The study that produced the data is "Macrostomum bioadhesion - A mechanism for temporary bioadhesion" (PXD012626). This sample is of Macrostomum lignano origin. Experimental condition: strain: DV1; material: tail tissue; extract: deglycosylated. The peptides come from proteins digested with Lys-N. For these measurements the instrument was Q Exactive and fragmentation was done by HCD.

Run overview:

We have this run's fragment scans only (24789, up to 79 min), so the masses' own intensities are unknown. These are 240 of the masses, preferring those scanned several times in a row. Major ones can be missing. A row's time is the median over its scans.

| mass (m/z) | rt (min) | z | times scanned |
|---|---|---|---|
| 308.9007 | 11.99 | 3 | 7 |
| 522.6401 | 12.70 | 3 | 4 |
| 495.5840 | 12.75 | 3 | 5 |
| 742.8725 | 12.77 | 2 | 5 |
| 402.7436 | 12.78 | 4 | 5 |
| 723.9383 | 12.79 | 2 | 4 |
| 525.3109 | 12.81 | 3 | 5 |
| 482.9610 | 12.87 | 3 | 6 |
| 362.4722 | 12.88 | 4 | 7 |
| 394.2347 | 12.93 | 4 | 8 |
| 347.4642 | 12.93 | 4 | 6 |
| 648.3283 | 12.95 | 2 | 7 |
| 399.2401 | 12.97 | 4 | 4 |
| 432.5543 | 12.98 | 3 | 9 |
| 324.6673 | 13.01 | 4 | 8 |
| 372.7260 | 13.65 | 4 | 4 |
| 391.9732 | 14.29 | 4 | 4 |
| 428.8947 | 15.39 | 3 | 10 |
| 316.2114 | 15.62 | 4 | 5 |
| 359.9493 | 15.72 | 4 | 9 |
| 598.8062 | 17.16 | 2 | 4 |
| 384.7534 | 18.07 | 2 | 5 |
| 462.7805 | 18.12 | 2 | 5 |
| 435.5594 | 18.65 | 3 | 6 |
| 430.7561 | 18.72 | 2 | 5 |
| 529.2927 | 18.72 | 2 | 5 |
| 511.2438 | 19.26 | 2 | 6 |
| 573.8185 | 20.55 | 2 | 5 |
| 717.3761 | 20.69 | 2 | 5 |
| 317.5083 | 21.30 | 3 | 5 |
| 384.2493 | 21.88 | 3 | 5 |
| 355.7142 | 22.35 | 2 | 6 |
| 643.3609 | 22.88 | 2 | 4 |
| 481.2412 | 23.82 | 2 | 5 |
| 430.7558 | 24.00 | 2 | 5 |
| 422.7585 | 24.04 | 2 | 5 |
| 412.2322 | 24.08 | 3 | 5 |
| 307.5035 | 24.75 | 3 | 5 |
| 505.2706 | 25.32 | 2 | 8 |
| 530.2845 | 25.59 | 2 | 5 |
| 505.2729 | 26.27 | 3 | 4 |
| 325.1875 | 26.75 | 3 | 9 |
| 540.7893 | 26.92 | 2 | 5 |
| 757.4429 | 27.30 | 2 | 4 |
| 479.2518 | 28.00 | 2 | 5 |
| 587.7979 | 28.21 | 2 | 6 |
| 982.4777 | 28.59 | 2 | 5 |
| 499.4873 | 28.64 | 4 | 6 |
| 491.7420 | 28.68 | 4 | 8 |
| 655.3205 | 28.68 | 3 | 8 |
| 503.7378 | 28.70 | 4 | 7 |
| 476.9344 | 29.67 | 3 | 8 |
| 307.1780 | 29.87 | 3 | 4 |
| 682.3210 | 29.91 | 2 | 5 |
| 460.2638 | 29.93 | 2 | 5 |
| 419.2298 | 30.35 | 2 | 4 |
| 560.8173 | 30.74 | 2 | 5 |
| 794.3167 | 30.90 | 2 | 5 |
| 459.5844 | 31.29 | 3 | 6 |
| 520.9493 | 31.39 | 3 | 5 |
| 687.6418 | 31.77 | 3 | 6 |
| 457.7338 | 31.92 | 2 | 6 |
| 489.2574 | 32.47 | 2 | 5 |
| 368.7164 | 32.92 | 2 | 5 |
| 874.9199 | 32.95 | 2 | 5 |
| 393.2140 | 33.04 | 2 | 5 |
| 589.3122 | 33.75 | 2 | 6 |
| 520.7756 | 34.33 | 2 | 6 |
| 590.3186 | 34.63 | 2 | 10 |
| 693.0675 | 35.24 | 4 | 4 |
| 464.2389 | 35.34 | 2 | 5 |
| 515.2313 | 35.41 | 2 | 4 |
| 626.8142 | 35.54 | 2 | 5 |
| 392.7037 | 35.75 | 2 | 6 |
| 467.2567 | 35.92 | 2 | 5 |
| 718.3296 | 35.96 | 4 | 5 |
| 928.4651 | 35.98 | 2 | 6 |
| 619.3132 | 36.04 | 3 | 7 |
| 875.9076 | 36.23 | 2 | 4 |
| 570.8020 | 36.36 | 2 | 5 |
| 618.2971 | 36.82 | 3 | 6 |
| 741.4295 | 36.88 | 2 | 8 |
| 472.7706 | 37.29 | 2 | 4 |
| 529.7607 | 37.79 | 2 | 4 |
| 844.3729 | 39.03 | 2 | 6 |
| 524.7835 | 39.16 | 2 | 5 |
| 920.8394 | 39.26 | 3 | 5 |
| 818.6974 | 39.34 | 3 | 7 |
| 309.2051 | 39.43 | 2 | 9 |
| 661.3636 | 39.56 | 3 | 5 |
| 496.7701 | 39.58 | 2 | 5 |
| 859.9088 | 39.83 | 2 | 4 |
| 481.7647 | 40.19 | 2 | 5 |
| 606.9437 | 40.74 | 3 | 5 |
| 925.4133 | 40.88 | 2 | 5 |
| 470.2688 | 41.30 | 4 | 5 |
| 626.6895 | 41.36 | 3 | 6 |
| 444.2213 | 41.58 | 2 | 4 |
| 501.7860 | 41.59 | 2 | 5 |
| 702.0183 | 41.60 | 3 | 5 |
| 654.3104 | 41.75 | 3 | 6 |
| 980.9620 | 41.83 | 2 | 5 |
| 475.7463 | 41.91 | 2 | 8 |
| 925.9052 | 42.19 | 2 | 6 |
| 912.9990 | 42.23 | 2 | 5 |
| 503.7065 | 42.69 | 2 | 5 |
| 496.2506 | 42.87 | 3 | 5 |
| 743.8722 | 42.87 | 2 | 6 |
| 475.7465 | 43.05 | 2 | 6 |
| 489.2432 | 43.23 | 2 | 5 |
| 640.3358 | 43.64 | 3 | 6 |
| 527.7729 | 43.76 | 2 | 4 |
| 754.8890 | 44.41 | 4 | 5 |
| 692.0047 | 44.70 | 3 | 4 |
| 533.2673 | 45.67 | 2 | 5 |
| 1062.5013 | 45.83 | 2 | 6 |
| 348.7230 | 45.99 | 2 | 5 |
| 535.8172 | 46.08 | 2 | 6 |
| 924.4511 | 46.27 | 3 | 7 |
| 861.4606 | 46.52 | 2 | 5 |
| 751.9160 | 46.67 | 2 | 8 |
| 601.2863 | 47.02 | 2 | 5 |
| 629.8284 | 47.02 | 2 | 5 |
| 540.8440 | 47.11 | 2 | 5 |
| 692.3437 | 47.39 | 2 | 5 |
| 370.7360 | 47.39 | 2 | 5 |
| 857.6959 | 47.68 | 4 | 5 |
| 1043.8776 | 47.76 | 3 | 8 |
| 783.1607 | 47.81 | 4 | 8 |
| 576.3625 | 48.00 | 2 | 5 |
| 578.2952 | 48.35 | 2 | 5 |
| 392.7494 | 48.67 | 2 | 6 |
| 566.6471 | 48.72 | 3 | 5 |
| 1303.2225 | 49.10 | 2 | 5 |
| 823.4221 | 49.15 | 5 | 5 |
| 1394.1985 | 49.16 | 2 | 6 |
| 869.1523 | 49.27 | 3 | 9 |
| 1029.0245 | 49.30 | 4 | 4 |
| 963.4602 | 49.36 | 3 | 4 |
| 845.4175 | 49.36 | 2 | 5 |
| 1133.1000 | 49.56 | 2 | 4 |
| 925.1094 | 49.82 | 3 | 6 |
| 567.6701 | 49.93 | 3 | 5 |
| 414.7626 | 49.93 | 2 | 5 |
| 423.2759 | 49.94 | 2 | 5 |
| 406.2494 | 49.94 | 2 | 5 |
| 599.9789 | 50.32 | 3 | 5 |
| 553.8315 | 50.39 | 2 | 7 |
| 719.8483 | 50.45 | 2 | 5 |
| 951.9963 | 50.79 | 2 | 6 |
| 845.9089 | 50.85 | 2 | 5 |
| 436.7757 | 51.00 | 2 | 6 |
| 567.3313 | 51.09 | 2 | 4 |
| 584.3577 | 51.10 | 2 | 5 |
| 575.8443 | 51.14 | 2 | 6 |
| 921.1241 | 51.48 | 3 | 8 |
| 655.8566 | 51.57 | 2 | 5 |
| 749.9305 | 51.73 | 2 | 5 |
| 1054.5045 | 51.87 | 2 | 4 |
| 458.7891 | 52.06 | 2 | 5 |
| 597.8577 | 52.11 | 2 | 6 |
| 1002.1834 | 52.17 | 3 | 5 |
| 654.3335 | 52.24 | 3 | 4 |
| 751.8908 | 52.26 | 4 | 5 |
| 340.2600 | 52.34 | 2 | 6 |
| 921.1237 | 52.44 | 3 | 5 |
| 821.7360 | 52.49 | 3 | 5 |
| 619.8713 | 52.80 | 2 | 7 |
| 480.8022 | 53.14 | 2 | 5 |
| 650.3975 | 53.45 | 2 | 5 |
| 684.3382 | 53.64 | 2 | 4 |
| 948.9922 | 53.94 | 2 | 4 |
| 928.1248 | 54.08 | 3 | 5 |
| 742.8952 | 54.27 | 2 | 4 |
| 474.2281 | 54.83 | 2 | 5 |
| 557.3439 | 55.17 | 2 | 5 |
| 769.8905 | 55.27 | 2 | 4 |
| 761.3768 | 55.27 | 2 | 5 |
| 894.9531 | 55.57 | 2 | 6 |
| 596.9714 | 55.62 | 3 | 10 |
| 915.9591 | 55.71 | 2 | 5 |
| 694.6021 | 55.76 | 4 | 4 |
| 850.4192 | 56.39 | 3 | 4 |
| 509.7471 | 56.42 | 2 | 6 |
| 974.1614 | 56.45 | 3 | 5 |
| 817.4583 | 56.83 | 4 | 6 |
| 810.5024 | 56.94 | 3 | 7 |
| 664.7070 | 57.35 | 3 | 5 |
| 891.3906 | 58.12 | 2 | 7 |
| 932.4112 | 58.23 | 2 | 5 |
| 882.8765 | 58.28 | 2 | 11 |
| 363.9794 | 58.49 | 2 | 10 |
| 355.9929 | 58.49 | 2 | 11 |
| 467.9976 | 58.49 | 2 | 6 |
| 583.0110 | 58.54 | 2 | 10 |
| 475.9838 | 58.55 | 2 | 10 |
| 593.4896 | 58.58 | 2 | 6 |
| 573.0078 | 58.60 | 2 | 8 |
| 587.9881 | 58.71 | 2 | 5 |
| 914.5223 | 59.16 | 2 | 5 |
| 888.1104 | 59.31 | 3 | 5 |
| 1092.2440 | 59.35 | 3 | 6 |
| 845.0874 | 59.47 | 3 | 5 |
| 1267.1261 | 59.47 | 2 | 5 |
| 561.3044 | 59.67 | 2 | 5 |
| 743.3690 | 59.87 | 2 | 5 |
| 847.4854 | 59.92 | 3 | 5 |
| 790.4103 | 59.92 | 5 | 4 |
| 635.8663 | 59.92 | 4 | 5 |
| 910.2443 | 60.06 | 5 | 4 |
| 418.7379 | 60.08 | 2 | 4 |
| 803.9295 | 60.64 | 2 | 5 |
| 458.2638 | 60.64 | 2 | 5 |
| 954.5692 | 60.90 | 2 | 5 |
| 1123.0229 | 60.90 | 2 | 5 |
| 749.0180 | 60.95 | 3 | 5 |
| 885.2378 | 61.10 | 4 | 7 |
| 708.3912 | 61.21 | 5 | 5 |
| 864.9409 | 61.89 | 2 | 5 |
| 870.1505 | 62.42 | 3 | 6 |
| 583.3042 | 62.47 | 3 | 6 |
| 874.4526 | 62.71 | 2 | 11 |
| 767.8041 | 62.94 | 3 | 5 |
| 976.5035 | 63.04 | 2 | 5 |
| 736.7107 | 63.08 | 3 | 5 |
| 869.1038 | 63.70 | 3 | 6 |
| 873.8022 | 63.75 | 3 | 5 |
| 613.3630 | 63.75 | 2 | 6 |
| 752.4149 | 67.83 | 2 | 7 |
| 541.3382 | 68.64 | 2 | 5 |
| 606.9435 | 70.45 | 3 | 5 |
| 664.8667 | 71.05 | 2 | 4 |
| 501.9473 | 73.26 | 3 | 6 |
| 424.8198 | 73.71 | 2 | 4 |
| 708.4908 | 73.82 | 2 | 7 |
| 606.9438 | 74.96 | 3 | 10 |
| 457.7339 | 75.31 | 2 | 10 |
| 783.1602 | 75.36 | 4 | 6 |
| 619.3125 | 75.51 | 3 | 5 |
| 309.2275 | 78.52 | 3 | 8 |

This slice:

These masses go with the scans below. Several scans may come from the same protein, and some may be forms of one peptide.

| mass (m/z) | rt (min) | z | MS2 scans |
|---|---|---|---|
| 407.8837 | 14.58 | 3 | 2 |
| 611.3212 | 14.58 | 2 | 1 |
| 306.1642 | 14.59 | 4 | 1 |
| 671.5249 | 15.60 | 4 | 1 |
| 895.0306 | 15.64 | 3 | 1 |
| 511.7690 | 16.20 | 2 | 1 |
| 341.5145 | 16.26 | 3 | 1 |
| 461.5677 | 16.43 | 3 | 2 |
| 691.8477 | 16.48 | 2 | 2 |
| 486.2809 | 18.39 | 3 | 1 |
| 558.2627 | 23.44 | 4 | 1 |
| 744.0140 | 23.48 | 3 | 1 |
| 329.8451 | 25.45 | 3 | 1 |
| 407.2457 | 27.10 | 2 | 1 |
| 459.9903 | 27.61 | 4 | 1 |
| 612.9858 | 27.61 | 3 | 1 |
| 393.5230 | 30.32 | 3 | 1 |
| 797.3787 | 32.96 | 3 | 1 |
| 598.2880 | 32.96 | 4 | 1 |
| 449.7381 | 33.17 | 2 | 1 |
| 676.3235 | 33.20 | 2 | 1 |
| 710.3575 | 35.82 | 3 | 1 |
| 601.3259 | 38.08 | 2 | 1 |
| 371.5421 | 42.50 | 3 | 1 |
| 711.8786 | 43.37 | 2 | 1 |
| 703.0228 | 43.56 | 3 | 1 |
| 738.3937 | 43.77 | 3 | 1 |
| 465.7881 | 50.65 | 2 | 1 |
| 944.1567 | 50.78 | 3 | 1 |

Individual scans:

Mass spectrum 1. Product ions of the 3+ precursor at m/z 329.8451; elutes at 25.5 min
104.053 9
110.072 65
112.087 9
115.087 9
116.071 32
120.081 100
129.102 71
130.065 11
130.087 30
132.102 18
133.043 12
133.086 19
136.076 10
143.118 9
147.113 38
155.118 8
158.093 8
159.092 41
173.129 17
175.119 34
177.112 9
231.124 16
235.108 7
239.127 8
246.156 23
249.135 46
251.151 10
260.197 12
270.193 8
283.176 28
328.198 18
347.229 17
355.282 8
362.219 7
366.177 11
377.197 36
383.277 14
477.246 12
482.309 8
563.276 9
Identified fragments:
104.053: imm(M)
112.087: imm(R-NH3)
158.093: y1-NH3
159.092: imm(W)
175.119: y1
246.156: y2
328.198: b4
377.197: y3
563.276: y4
Candidates, best first:
1) KAGAPWMAR | very high, 99%
Source protein: Uncharacterized protein (BOX15_Mlig028927g1, A0A267FP66)

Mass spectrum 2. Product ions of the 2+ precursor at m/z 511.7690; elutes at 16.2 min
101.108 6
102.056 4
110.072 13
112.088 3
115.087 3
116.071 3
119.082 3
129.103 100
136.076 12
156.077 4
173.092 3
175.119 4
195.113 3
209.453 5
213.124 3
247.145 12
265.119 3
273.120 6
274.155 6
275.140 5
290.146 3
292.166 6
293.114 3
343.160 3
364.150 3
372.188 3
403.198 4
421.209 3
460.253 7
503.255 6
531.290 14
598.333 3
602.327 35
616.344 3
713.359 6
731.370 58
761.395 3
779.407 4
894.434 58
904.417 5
Identified fragments:
101.108: a1
102.056: imm(E)
112.088: imm(R-NH3)
136.076: imm(Y)
265.119: YE-CO internal
273.120: y2-NH3
274.155: b2-H2O
275.140: b2-NH3
290.146: y2
292.166: b2
293.114: YE internal
343.160: EAAA internal
364.150: YEA internal
372.188: y3-NH3
403.198: b3-H2O
421.209: b3
460.253: y4
503.255: precursor-NH3²⁺
531.290: y5
602.327: y6
713.359: y7-H2O
731.370: y7
894.434: y8
Candidates, best first:
1) KYEAAAVRD | very high, 99%
Source protein: High mobility group protein (A0A1I8IJA4)

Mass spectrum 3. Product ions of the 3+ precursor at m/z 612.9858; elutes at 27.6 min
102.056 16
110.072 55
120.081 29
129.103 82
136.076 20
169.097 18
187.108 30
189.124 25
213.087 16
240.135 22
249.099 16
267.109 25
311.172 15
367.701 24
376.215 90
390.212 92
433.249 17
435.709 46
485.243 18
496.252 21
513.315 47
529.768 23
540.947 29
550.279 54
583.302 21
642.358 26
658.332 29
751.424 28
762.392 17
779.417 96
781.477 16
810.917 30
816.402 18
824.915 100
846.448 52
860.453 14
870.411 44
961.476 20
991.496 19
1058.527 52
Identified fragments:
102.056: imm(E)
110.072: imm(H)
169.097: VS-H2O internal
187.108: VS internal
189.124: y2
213.087: PD internal
249.099: EH-H2O internal
267.109: EH internal
390.212: b6²⁺
496.252: b8²⁺
513.315: b4
529.768: y9²⁺
642.358: b5
658.332: b10-H2O²⁺
751.424: a6
762.392: b6-NH3
779.417: b6
816.402: b13-NH3²⁺
824.915: b13²⁺
846.448: y7
961.476: y8
991.496: b8
1058.527: y9
Candidates, best first:
1) KIRDEHPDWRVSEVA | high, 90%
Source protein: High mobility group protein (A0A1I8IJA4)

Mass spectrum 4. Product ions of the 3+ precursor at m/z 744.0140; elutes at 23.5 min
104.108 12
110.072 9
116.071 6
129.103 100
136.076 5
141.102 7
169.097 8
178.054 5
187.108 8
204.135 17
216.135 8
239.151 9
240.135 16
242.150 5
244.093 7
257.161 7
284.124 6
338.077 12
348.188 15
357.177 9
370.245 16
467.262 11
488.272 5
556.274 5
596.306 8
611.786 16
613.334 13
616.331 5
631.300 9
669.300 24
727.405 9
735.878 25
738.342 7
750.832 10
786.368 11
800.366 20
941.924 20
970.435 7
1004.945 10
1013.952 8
Identified fragments:
136.076: imm(Y)
187.108: y2-NH3
204.135: y2
240.135: b2-H2O
244.093: ADG internal
284.124: PAD internal
348.188: y4
357.177: y8-NH3²⁺
556.274: PADGSK internal
611.786: b9²⁺
631.300: y7
669.300: b10²⁺
738.342: precursor-NH3³⁺
750.832: b11²⁺
800.366: b12²⁺
941.924: b15²⁺
970.435: b16²⁺
1004.945: b17-H2O²⁺
1013.952: b17²⁺
Candidates, best first:
1) KERYNREMDDYVPADGSKG | high, 90%
Source protein: High mobility group protein (A0A1I8IJA4)

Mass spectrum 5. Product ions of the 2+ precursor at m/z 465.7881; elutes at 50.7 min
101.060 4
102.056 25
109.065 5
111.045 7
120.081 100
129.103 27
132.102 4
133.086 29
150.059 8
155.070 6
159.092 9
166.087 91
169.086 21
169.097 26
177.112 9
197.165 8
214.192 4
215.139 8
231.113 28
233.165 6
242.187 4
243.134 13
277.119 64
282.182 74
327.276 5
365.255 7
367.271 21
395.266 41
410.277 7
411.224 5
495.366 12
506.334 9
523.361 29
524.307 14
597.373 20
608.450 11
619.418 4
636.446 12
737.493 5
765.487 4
Identified fragments:
102.056: imm(E)
120.081: imm(F)
166.087: y1
169.097: PA internal
214.192: a2
215.139: IE-CO internal
242.187: b2
243.134: IE internal
277.119: y2-H2O
282.182: LPA internal
395.266: LPAL internal
410.277: b4
495.366: a5
506.334: b5-NH3
523.361: b5
524.307: PALIE internal
608.450: a6
619.418: b6-NH3
636.446: b6
737.493: a7
765.487: b7
Candidates, best first:
1) KLPALIEF | very high, 99%
Source protein: CUB domain-containing protein (BOX15_Mlig016362g3, A0A267FB41)

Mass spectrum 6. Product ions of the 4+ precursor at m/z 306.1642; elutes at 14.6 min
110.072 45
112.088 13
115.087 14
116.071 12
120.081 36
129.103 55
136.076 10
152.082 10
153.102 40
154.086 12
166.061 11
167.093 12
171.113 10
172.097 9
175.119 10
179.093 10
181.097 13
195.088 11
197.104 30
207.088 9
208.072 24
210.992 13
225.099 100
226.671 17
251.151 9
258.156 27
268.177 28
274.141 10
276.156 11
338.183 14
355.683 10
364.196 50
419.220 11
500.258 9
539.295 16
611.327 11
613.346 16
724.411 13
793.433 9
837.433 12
Identified fragments:
110.072: imm(H)
112.088: imm(R-NH3)
197.104: a2
207.088: b2-H2O
225.099: b2
274.141: y3
276.156: b5²⁺
338.183: b3
Candidates, best first:
1) SHLGRPDGKPSA | high, 85%
Source protein: Phosphoglycerate kinase (BOX15_Mlig006091g1, A0A267EWT1)

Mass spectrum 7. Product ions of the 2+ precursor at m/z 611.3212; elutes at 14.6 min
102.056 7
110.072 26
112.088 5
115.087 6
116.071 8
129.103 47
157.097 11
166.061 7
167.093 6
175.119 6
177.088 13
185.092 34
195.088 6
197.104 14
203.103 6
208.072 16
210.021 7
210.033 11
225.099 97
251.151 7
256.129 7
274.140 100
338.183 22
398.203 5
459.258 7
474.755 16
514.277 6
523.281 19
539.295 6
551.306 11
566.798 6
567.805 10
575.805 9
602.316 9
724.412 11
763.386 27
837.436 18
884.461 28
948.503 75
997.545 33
Same neutral mass as scan 6, in a different charge state and at about the same time. The peaks in common include scan 6's b2, b3 and y3.
Identified fragments:
110.072: imm(H)
112.088: imm(R-NH3)
157.097: PS-CO internal
177.088: y2
185.092: PS internal
197.104: a2
225.099: b2
251.151: HL internal
256.129: y3-H2O
274.140: y3
338.183: b3
398.203: PDGK internal
459.258: y5
474.755: b9²⁺
514.277: b10-H2O²⁺
523.281: b10²⁺
551.306: b5
566.798: b11²⁺
567.805: y11²⁺
602.316: precursor-H2O²⁺
763.386: b7
884.461: y9
948.503: b9
997.545: y10
Candidates, best first:
1) SHLGRPDGKPSA | very high, 99%
Source protein: Phosphoglycerate kinase (BOX15_Mlig006091g1, A0A267EWT1)

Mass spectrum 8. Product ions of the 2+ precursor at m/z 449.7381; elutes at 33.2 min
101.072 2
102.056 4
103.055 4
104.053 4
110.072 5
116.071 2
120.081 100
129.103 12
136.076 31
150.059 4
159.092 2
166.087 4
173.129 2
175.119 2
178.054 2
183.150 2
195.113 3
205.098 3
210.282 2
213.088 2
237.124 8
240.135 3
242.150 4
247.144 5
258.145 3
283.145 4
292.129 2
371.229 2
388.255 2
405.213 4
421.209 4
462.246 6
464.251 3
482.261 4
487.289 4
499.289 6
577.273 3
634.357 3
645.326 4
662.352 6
Identified fragments:
101.072: imm(Q)
102.056: imm(E)
120.081: imm(F)
136.076: imm(Y)
237.124: y2
240.135: b2-H2O
242.150: LQ internal
258.145: b2
292.129: QY internal
371.229: b3
405.213: b6²⁺
482.261: b4-NH3
499.289: b4
634.357: a5
645.326: b5-NH3
662.352: b5
Candidates, best first:
1) KELQYFA | moderate, 80%
Source protein: Phosphoglycerate kinase (BOX15_Mlig006091g1, A0A267EWT1), if the peptide is right

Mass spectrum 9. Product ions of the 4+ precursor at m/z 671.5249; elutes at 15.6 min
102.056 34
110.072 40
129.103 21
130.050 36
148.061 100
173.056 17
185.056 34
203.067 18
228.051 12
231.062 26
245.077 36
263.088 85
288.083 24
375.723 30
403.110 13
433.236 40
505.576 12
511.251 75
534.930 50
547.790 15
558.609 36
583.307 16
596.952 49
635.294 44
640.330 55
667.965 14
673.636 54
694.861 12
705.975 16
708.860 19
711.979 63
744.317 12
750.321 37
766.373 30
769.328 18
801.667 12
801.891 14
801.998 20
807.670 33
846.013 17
Identified fragments:
102.056: imm(E)
110.072: imm(H)
130.050: y1-H2O
148.061: y1
173.056: DG internal
185.056: DS-H2O internal
203.067: DS internal
231.062: DD internal
245.077: y2-H2O
263.088: y2
288.083: DDG internal
375.723: b6²⁺
403.110: DDDG internal
433.236: b7²⁺
511.251: b14³⁺
534.930: b15³⁺
547.790: b10²⁺
558.609: b16³⁺
583.307: b11²⁺
596.952: b17³⁺
635.294: b18³⁺
640.330: b12²⁺
673.636: b19³⁺
708.860: b13²⁺
711.979: b20³⁺
750.321: b21³⁺
766.373: b14²⁺
769.328: b22³⁺
801.891: b15²⁺
807.670: b23³⁺
846.013: b24³⁺
Candidates, best first:
1) KRPRPDDSAAANHDAADDDDDGDDE | very high, 99%
Source protein: High mobility group protein (A0A1I8IJA4)

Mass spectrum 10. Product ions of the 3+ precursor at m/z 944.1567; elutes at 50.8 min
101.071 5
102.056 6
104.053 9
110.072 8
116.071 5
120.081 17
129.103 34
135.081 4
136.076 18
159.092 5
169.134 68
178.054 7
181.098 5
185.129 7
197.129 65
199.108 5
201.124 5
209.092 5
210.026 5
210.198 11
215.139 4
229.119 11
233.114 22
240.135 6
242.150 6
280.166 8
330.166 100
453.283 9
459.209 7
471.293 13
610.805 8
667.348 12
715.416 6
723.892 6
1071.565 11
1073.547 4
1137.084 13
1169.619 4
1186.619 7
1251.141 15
Identified fragments:
101.071: imm(Q)
102.056: imm(E)
104.053: imm(M)
120.081: imm(F)
169.134: PV-CO internal
181.098: TP-H2O internal
185.129: LA internal
197.129: PV internal
199.108: TP internal
201.124: LD-CO internal
215.139: LT internal
229.119: LD internal
233.114: y2
240.135: b2-NH3
242.150: QL internal
330.166: y3
453.283: b4-H2O
459.209: y4
471.293: b4
715.416: b6
1071.565: b20²⁺
1137.084: b21²⁺
1186.619: b22²⁺
1251.141: b23²⁺
Candidates, best first:
1) KQLTPFPSVLDSDQRSTLAGMVEPVD | high, 90%
Source protein: Very long-chain specific acyl-CoA dehydrogenase, mitochondrial (A0A1I8FXE1)

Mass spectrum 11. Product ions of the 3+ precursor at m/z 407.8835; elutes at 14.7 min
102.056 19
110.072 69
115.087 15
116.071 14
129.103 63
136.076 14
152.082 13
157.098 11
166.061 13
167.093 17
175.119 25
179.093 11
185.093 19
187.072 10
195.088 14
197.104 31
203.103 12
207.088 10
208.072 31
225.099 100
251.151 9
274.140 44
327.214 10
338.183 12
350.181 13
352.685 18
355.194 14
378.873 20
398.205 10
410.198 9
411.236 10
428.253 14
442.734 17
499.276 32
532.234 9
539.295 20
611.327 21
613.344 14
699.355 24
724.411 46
The same neutral mass as scan 7, in a different charge state and at about the same time. The peaks in common include scan 7's b2, b3 and y3.
Identified fragments:
110.072: imm(H)
197.104: a2
207.088: b2-H2O
225.099: b2
274.140: y3
327.214: LGR internal
338.183: b3
378.873: y11³⁺
398.205: PDGK internal
442.734: y9²⁺
499.276: y10²⁺
Candidates, best first:
1) SHLGRPDGKPSA | high, 85%
Source protein: Phosphoglycerate kinase (BOX15_Mlig006091g1, A0A267EWT1)

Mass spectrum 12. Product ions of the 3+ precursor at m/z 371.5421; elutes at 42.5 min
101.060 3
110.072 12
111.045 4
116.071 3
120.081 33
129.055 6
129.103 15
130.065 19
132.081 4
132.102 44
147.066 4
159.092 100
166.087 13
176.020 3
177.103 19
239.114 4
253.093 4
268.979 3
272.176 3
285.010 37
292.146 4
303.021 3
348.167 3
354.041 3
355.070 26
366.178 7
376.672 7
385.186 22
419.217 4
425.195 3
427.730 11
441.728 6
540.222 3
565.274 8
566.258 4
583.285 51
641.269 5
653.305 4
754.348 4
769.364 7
Identified fragments:
110.072: imm(H)
132.102: y1
159.092: imm(W)
239.114: TH internal
292.146: b5²⁺
376.672: b6-NH3²⁺
385.186: b6²⁺
425.195: THW internal
441.728: b7²⁺
540.222: DTHW internal
565.274: b5-H2O
566.258: b5-NH3
583.285: b5
769.364: b6
Candidates, best first:
1) KTDTHWLVL | very high, 99%
Source protein: Coactosin-like protein (BOX15_Mlig007638g1, A0A267FP88)

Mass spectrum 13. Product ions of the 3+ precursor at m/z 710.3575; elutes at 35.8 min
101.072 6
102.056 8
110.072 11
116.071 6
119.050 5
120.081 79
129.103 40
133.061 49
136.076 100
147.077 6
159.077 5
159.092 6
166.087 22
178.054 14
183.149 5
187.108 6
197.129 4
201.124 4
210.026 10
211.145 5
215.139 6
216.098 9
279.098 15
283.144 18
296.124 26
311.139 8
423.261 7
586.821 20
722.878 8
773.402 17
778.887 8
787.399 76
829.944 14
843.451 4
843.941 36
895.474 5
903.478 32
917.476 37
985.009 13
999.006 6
Identified fragments:
102.056: imm(E)
120.081: imm(F)
133.061: y1
136.076: imm(Y)
159.077: TG internal
159.092: imm(W)
279.098: y2-NH3
283.144: FY-CO internal
296.124: y2
311.139: FY internal
586.821: b9²⁺
722.878: b12²⁺
778.887: b13-NH3²⁺
787.399: b13²⁺
843.941: b14²⁺
917.476: b15²⁺
999.006: b16²⁺
Candidates, best first:
1) KFVRWRSPDTGNEIFYN | high, 90%
Source protein: Reverse transcriptase domain-containing protein (A0A1I8JFL3)

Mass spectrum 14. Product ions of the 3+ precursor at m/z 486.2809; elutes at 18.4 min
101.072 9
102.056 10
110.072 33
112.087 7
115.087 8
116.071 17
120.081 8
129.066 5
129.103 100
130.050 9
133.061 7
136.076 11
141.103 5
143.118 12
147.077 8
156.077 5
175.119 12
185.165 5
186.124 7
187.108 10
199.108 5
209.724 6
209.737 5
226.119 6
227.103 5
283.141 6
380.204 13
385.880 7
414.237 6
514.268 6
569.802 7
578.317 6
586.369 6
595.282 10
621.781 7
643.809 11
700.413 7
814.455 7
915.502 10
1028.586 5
Identified fragments:
101.072: imm(Q)
112.087: imm(R-NH3)
226.119: b2-H2O
227.103: b2-NH3
283.141: b3-H2O
569.802: b10-NH3²⁺
578.317: b10²⁺
586.369: y5
700.413: y6
814.455: y7
915.502: y8
1028.586: y9
Candidates, best first:
1) KDGKITNNQRIVA | very high, 99%
Source protein: Phosphoglycerate kinase (BOX15_Mlig006091g1, A0A267EWT1)

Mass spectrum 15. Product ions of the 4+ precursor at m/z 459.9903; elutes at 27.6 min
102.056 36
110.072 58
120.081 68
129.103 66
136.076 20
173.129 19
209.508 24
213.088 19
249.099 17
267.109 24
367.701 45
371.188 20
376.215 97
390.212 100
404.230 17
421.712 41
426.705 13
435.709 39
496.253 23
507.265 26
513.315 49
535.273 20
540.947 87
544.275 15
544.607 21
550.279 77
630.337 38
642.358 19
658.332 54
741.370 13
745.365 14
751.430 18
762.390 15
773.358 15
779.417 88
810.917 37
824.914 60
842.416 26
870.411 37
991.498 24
Same neutral mass as scan 3, in a different charge state and at about the same time. The peaks in common include that scan's b4, b5, b6, b6²⁺, b8, b8²⁺ and b13²⁺.
Identified fragments:
102.056: imm(E)
110.072: imm(H)
390.212: b6²⁺
496.253: b8²⁺
507.265: b12³⁺
513.315: b4
550.279: b13³⁺
642.358: b5
658.332: b10-H2O²⁺
741.370: PDWRVS internal
762.390: b6-NH3
779.417: b6
824.914: b13²⁺
991.498: b8
Candidates, best first:
1) KIRDEHPDWRVSEVA | high, 90%
Source protein: High mobility group protein (A0A1I8IJA4)

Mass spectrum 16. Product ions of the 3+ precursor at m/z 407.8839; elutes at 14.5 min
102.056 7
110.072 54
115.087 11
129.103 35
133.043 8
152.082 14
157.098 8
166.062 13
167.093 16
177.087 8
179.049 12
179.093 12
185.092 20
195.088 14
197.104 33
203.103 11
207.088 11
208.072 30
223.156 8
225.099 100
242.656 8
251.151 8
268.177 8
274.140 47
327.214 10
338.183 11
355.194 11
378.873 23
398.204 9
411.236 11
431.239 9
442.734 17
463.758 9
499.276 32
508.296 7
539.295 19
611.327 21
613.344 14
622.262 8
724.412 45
The same precursor as scan 11 and at about the same time. Recurring here: that scan's b2, b3, y3, y9²⁺, y10²⁺ and y11³⁺.
Identified fragments:
110.072: imm(H)
157.098: PS-CO internal
177.087: y2
185.092: PS internal
197.104: a2
207.088: b2-H2O
223.156: HL-CO internal
225.099: b2
251.151: HL internal
274.140: y3
327.214: LGR internal
338.183: b3
378.873: y11³⁺
398.204: PDGK internal
442.734: y9²⁺
499.276: y10²⁺
Candidates, best first:
1) SHLGRPDGKPSA | high, 90%
Source protein: Phosphoglycerate kinase (BOX15_Mlig006091g1, A0A267EWT1)

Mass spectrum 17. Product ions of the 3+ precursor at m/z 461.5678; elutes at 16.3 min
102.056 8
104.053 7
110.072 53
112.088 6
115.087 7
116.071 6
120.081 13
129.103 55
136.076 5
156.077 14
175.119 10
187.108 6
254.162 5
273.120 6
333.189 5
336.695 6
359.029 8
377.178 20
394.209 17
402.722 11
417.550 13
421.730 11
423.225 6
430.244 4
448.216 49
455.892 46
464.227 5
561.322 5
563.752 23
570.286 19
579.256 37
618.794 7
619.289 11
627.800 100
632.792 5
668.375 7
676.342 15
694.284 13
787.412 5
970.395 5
Identified fragments:
102.056: imm(E)
104.053: imm(M)
112.088: imm(R-NH3)
120.081: imm(F)
129.103: b2²⁺
273.120: y2-NH3
336.695: b5-NH3²⁺
377.178: y3
394.209: b6-NH3²⁺
402.722: b6²⁺
448.216: y4
455.892: precursor-NH3³⁺
563.752: y9²⁺
579.256: y5
618.794: y10-H2O²⁺
619.289: y10-NH3²⁺
627.800: y10²⁺
694.284: y6
787.412: b6-NH3
970.395: y8
Candidates, best first:
1) KKRFEDMASRD | very high, 99%
Source protein: High mobility group protein (A0A1I8IJA4)

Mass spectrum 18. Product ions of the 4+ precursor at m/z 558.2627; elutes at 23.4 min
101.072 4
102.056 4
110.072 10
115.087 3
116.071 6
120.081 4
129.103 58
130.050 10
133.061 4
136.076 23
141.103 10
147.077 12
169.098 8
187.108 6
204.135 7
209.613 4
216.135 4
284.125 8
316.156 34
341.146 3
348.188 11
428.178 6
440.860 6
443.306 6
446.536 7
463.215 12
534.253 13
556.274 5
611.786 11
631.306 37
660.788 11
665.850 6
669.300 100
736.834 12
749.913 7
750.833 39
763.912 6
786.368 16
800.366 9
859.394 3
Same neutral mass as scan 4, in a different charge state and at about the same time. The peaks in common include scan 4's b9²⁺, b10²⁺, b11²⁺, b12²⁺, y2, y4 and y7.
Identified fragments:
102.056: imm(E)
136.076: imm(Y)
141.103: PA-CO internal
169.098: PA internal
187.108: y2-NH3
204.135: y2
216.135: SK internal
284.125: PAD internal
316.156: y7²⁺
341.146: PADG internal
348.188: y4
428.178: PADGS internal
446.536: b10³⁺
463.215: y5
534.253: y6
556.274: PADGSK internal
611.786: b9²⁺
631.306: y7
660.788: b10-NH3²⁺
669.300: b10²⁺
750.833: b11²⁺
800.366: b12²⁺
Candidates, best first:
1) KERYNREMDDYVPADGSKG | high, 90%
Source protein: High mobility group protein (A0A1I8IJA4)

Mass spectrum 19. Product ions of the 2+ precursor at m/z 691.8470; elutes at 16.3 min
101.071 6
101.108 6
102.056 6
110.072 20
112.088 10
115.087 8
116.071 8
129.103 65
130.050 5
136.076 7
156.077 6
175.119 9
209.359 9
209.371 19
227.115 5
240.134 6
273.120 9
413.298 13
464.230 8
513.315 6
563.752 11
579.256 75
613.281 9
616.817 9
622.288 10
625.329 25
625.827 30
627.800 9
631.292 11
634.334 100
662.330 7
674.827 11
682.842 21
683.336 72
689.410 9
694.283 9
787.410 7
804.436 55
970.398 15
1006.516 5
The same neutral mass as scan 17, in a different charge state and at about the same time. The peaks in common include that scan's y5, y6, y8, y9²⁺ and y10²⁺.
Identified fragments:
101.108: a1
102.056: imm(E)
112.088: imm(R-NH3)
273.120: y2-NH3
413.298: b3
563.752: y9²⁺
579.256: y5
616.817: b10-NH3²⁺
625.329: b10²⁺
625.827: b10²⁺ iso1
627.800: y10²⁺
682.842: precursor-H2O²⁺
683.336: precursor-NH3²⁺
689.410: b5
694.283: y6
787.410: b6-NH3
804.436: b6
970.398: y8
1006.516: b8
Candidates, best first:
1) KKRFEDMASRD | very high, 99%
Source protein: High mobility group protein (A0A1I8IJA4)

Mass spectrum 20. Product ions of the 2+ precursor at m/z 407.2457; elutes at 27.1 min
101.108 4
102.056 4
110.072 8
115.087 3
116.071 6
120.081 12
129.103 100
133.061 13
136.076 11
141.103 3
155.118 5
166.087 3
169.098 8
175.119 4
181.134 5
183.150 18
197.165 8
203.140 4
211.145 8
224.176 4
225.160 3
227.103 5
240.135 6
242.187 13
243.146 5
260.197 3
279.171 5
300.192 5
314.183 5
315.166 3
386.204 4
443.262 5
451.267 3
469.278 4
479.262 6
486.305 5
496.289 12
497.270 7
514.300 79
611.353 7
Identified fragments:
101.108: a1
203.140: y2
243.146: b2
300.192: y3
315.166: NSL internal
386.204: NSLA internal
443.262: b4
486.305: a5
496.289: b5-H2O
497.270: b5-NH3
514.300: b5
611.353: b6
Candidates, best first:
1) KNSLAPIA | very high, 99%
Source protein: Phosphoglycerate kinase (BOX15_Mlig006091g1, A0A267EWT1)

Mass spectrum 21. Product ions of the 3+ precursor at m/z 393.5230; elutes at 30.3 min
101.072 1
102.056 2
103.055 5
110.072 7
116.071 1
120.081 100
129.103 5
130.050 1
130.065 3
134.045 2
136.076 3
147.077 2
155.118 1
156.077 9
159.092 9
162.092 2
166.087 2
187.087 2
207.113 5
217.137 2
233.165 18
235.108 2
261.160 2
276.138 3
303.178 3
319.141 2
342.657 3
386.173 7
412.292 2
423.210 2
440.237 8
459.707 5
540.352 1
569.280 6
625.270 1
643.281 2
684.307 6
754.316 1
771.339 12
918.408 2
Identified fragments:
101.072: imm(Q)
102.056: imm(E)
110.072: imm(H)
120.081: imm(F)
130.050: y1-NH3
147.077: y1
207.113: FS-CO internal
233.165: a2
235.108: FS internal
261.160: b2
276.138: y4-H2O²⁺
303.178: y2
342.657: y5²⁺
386.173: y6²⁺
423.210: y3-NH3
440.237: y3
459.707: y7²⁺
569.280: y4
684.307: y5
754.316: y6-NH3
771.339: y6
918.408: y7
Candidates, best first:
1) FLFSDEHRQ | high, 90%
Source protein: High mobility group protein (A0A1I8IJA4)

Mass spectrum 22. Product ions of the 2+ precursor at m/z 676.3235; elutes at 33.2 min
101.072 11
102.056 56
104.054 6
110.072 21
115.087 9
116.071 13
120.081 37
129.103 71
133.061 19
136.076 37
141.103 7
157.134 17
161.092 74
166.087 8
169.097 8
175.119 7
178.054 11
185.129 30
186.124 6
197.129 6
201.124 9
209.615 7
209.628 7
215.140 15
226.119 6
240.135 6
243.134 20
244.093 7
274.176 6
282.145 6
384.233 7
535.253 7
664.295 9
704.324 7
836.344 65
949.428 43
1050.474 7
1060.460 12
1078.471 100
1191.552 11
Identified fragments:
102.056: imm(E)
136.076: imm(Y)
157.134: LA-CO internal
161.092: y2
185.129: LA internal
215.140: IE-CO internal
243.134: IE internal
244.093: NE internal
274.176: y3
535.253: b4
664.295: b5
836.344: b7
949.428: b8
1050.474: a9
1078.471: b9
1191.552: b10
Candidates, best first:
1) KYNEEGDIELAA | very high, 99%
Source protein: Coactosin-like protein (BOX15_Mlig007638g1, A0A267FP88)

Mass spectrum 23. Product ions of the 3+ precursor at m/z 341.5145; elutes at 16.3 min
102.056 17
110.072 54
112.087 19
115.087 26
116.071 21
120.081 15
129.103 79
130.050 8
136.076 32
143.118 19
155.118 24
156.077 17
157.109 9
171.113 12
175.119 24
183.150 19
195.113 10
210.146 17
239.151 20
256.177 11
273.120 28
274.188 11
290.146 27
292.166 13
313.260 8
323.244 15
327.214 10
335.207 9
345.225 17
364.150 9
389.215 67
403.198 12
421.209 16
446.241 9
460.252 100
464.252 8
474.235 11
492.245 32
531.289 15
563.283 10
The same neutral mass as scan 2, at another charge and at about the same time. The peaks in common include that scan's b2, b3, y2, y4 and y5.
Identified fragments:
102.056: imm(E)
112.087: imm(R-NH3)
136.076: imm(Y)
143.118: AV-CO internal
171.113: AV internal
195.113: y3²⁺
256.177: VR internal
273.120: y2-NH3
290.146: y2
292.166: b2
327.214: AVR internal
364.150: YEA internal
389.215: y3
403.198: b3-H2O
421.209: b3
460.252: y4
464.252: a4
474.235: b4-H2O
492.245: b4
531.289: y5
563.283: b5
Candidates, best first:
1) KYEAAAVRD | very high, 99%
Source protein: High mobility group protein (A0A1I8IJA4)

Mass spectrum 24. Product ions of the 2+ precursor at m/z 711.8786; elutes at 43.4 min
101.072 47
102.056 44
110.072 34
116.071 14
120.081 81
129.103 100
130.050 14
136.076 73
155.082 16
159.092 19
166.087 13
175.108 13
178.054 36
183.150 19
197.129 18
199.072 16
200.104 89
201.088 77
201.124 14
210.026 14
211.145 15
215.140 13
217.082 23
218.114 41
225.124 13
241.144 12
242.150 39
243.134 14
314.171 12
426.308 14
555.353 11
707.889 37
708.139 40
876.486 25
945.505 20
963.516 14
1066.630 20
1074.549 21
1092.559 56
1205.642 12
Identified fragments:
101.072: imm(Q)
102.056: imm(E)
136.076: imm(Y)
200.104: y2-H2O
201.088: y2-NH3
218.114: y2
314.171: y3-NH3
426.308: b4
555.353: b5
876.486: b8
945.505: b9-H2O
963.516: b9
1074.549: b10-H2O
1092.559: b10
1205.642: b11
Candidates, best first:
1) KALLESAYSELQA | very high, 99%
Source protein: NADH dehydrogenase [ubiquinone] 1 beta subcomplex subunit 9 (BOX15_Mlig005215g1, A0A267G047)

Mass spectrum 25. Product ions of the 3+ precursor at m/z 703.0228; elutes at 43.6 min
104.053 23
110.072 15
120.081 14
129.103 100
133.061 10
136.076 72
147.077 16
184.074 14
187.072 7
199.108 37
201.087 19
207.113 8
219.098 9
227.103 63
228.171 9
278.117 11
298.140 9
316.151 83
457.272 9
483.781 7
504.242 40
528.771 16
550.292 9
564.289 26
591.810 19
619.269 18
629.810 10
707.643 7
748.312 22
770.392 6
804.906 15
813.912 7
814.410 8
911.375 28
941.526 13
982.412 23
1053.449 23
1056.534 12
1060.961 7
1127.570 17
Identified fragments:
136.076: imm(Y)
228.171: b2
504.242: y4
619.269: y5
748.312: y6
911.375: y7
941.526: b8
982.412: y8
1053.449: y9
Candidates, best first:
1) VKIDKDEILAAYEDVRDD | high, 90%
Source protein: Coactosin-like protein (BOX15_Mlig007638g1, A0A267FP88)

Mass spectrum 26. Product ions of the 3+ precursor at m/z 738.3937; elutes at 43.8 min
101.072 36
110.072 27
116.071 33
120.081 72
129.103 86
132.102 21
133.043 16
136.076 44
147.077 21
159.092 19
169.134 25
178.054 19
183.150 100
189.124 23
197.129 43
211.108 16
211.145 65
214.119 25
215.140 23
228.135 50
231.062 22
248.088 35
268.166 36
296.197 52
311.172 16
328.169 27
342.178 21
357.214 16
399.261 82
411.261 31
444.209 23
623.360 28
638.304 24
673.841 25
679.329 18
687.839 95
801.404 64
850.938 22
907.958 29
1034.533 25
Identified fragments:
101.072: imm(Q)
132.102: y1
133.043: imm(C(cam))
189.124: y2
214.119: GGV internal
268.166: PLG internal
311.172: VNP internal
342.178: QVN internal
357.214: b3
399.261: y4
638.304: b12²⁺
679.329: b13-NH3²⁺
687.839: b13²⁺
801.404: b15²⁺
850.938: b16²⁺
907.958: b17²⁺
1034.533: y20-NH3²⁺
Candidates, best first:
1) KDISKTVC(+57.02)DNGGVVQVNPLGL | high, 90%
Source protein: Very long-chain specific acyl-CoA dehydrogenase, mitochondrial (A0A1I8FXE1)

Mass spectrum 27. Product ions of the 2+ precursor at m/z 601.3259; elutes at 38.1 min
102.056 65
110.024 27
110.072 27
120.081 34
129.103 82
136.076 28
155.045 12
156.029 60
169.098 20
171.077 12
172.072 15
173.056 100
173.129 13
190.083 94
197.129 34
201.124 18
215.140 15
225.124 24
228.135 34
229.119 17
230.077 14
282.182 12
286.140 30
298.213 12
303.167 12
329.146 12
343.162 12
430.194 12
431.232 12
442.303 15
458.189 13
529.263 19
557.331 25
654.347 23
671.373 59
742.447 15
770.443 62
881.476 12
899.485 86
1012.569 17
Identified fragments:
102.056: imm(E)
172.072: y2-H2O
173.056: y2-NH3
173.129: LS-CO internal
190.083: y2
201.124: LS internal
228.135: LN internal
229.119: ID internal
230.077: DN internal
286.140: y3-NH3
303.167: y3
329.146: DNV internal
343.162: IDN internal
430.194: SIDN internal
442.303: b4
458.189: DNVE internal
557.331: b5
654.347: b6-NH3
671.373: b6
742.447: a7
770.443: b7
881.476: b8-H2O
899.485: b8
1012.569: b9
Candidates, best first:
1) KLSIDNVELNG | very high, 99%
Source protein: Phosphoglycerate kinase (BOX15_Mlig006091g1, A0A267EWT1)

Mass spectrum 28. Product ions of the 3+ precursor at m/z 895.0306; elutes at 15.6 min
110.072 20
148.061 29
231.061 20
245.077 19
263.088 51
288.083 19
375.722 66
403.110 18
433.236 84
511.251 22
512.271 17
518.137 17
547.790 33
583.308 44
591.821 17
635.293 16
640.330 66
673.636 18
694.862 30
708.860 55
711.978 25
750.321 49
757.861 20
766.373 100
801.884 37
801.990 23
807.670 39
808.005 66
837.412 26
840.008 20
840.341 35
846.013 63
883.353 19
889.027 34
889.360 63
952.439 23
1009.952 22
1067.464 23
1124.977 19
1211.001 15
Same neutral mass as scan 9, at another charge and at about the same time. The peaks in common include that scan's b10²⁺, b11²⁺, b12²⁺, b13²⁺, b14²⁺, b15²⁺, y1 and y2.
Identified fragments:
110.072: imm(H)
148.061: y1
231.061: DD internal
245.077: y2-H2O
263.088: y2
288.083: DDG internal
375.722: b6²⁺
403.110: DDDG internal
433.236: b7²⁺
512.271: b9²⁺
547.790: b10²⁺
583.308: b11²⁺
640.330: b12²⁺
708.860: b13²⁺
757.861: b14-NH3²⁺
766.373: b14²⁺
801.884: b15²⁺
837.412: b16²⁺
889.027: precursor-H2O³⁺
889.360: precursor-NH3³⁺
952.439: b18²⁺
1009.952: b19²⁺
1067.464: b20²⁺
1124.977: b21²⁺
1211.001: b23²⁺
Candidates, best first:
1) KRPRPDDSAAANHDAADDDDDGDDE | very high, 99%
Source protein: High mobility group protein (A0A1I8IJA4)

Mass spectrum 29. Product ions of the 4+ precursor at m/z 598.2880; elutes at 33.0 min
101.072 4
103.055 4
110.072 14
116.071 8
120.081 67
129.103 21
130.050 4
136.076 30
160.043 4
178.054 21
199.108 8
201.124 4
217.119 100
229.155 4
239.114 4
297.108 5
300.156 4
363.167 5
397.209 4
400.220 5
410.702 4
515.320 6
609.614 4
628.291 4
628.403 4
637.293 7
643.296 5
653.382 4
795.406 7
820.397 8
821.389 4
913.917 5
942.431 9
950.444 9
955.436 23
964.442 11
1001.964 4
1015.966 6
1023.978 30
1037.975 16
Identified fragments:
101.072: imm(Q)
120.081: imm(F)
136.076: imm(Y)
199.108: y2-H2O
217.119: y2
410.702: b6²⁺
609.614: b14³⁺
643.296: b15³⁺
820.397: b6
913.917: b14²⁺
955.436: b15-H2O²⁺
964.442: b15²⁺
1037.975: b16²⁺
Candidates, best first:
1) KQRYEDEMNQYRQGTFVPT | high, 90%
Source protein: High mobility group protein (A0A1I8IJA4)

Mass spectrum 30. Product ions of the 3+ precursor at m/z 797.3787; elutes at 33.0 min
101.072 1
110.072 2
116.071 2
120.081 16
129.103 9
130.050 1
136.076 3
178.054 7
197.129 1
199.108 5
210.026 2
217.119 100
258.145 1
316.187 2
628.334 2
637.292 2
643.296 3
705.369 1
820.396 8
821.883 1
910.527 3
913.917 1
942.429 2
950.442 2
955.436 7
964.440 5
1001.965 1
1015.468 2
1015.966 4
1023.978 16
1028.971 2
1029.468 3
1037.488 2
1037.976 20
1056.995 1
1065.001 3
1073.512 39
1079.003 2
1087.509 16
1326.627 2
Same neutral mass as scan 29, at another charge and at about the same time. The peaks in common include scan 29's b6, b14²⁺, b15²⁺, b16²⁺ and y2.
Identified fragments:
101.072: imm(Q)
120.081: imm(F)
136.076: imm(Y)
197.129: VP internal
199.108: y2-H2O
217.119: y2
316.187: y3
705.369: b5
820.396: b6
913.917: b14²⁺
955.436: b15-H2O²⁺
964.440: b15²⁺
1028.971: b16-H2O²⁺
1029.468: b16-NH3²⁺
1037.976: b16²⁺
1079.003: b17-NH3²⁺
1087.509: b17²⁺
Candidates, best first:
1) KQRYEDEMNQYRQGTFVPT | high, 90%
Source protein: High mobility group protein (A0A1I8IJA4)

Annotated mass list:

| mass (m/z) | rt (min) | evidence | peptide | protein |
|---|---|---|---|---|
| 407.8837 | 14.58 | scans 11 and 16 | SHLGRPDGKPSA | Phosphoglycerate kinase (A0A267EWT1) |
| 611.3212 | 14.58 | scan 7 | SHLGRPDGKPSA | Phosphoglycerate kinase (A0A267EWT1) |
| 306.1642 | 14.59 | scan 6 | SHLGRPDGKPSA | Phosphoglycerate kinase (A0A267EWT1) |
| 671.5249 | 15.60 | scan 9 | KRPRPDDSAAANHDAADDDDDGDDE | High mobility group protein (A0A1I8IJA4) |
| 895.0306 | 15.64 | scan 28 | KRPRPDDSAAANHDAADDDDDGDDE | High mobility group protein (A0A1I8IJA4) |
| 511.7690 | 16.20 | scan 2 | KYEAAAVRD | High mobility group protein (A0A1I8IJA4) |
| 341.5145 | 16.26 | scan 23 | KYEAAAVRD | High mobility group protein (A0A1I8IJA4) |
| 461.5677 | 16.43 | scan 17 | KKRFEDMASRD | High mobility group protein (A0A1I8IJA4) |
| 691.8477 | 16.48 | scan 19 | KKRFEDMASRD | High mobility group protein (A0A1I8IJA4) |
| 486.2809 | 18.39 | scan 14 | KDGKITNNQRIVA | Phosphoglycerate kinase (A0A267EWT1) |
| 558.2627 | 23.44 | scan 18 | KERYNREMDDYVPADGSKG | High mobility group protein (A0A1I8IJA4) |
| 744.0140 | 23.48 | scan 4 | KERYNREMDDYVPADGSKG | High mobility group protein (A0A1I8IJA4) |
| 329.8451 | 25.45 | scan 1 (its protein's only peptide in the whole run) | KAGAPWMAR | Uncharacterized protein (A0A267FP66) (rests on one peptide) |
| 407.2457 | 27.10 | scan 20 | KNSLAPIA | Phosphoglycerate kinase (A0A267EWT1) |
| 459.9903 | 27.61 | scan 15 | KIRDEHPDWRVSEVA | High mobility group protein (A0A1I8IJA4) |
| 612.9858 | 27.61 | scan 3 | KIRDEHPDWRVSEVA | High mobility group protein (A0A1I8IJA4) |
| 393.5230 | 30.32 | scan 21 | FLFSDEHRQ | High mobility group protein (A0A1I8IJA4) |
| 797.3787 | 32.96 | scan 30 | KQRYEDEMNQYRQGTFVPT | High mobility group protein (A0A1I8IJA4) |
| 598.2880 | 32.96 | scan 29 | KQRYEDEMNQYRQGTFVPT | High mobility group protein (A0A1I8IJA4) |
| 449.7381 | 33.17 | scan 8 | KELQYFA (uncertain) | Phosphoglycerate kinase (A0A267EWT1), if the peptide is right |
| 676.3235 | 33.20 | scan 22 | KYNEEGDIELAA | Coactosin-like protein (A0A267FP88) |
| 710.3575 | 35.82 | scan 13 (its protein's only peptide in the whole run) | KFVRWRSPDTGNEIFYN | Reverse transcriptase domain-containing protein (A0A1I8JFL3) (rests on one peptide) |
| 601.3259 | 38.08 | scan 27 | KLSIDNVELNG | Phosphoglycerate kinase (A0A267EWT1) |
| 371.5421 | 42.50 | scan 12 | KTDTHWLVL | Coactosin-like protein (A0A267FP88) |
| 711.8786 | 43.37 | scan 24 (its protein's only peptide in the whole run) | KALLESAYSELQA | NADH dehydrogenase [ubiquinone] 1 beta subcomplex subunit 9 (A0A267G047) (rests on one peptide) |
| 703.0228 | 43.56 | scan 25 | VKIDKDEILAAYEDVRDD | Coactosin-like protein (A0A267FP88) |
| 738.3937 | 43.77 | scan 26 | KDISKTVC(+57.02)DNGGVVQVNPLGL | Very long-chain specific acyl-CoA dehydrogenase, mitochondrial (A0A1I8FXE1) |
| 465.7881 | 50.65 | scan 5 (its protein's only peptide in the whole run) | KLPALIEF | CUB domain-containing protein (A0A267FB41) (rests on one peptide) |
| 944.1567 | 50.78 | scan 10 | KQLTPFPSVLDSDQRSTLAGMVEPVD | Very long-chain specific acyl-CoA dehydrogenase, mitochondrial (A0A1I8FXE1) |

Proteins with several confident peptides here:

- Scans 2, 3, 4, 9, 15, 17, 18, 19, 21, 23, 28, 29 and 30: 7 peptides of High mobility group protein (A0A1I8IJA4). These scans cover residues 56-85, 105-128 and 143-195 of its 195 residues.
- Scans 6, 7, 11, 14, 16, 20 and 27: 4 peptides of Phosphoglycerate kinase (BOX15_Mlig006091g1, A0A267EWT1). These scans cover residues 5-15, 29-41 and 61-80 of its 417 residues. Scan 8 may belong here too.
- Scans 10 and 26: 2 peptides of Very long-chain specific acyl-CoA dehydrogenase, mitochondrial (A0A1I8FXE1). These scans cover residues 64-89 and 611-631 of its 631 residues.
- Scans 12, 22 and 25: 3 peptides of Coactosin-like protein (BOX15_Mlig007638g1, A0A267FP88). These scans cover residues 2-40 of its 144 residues.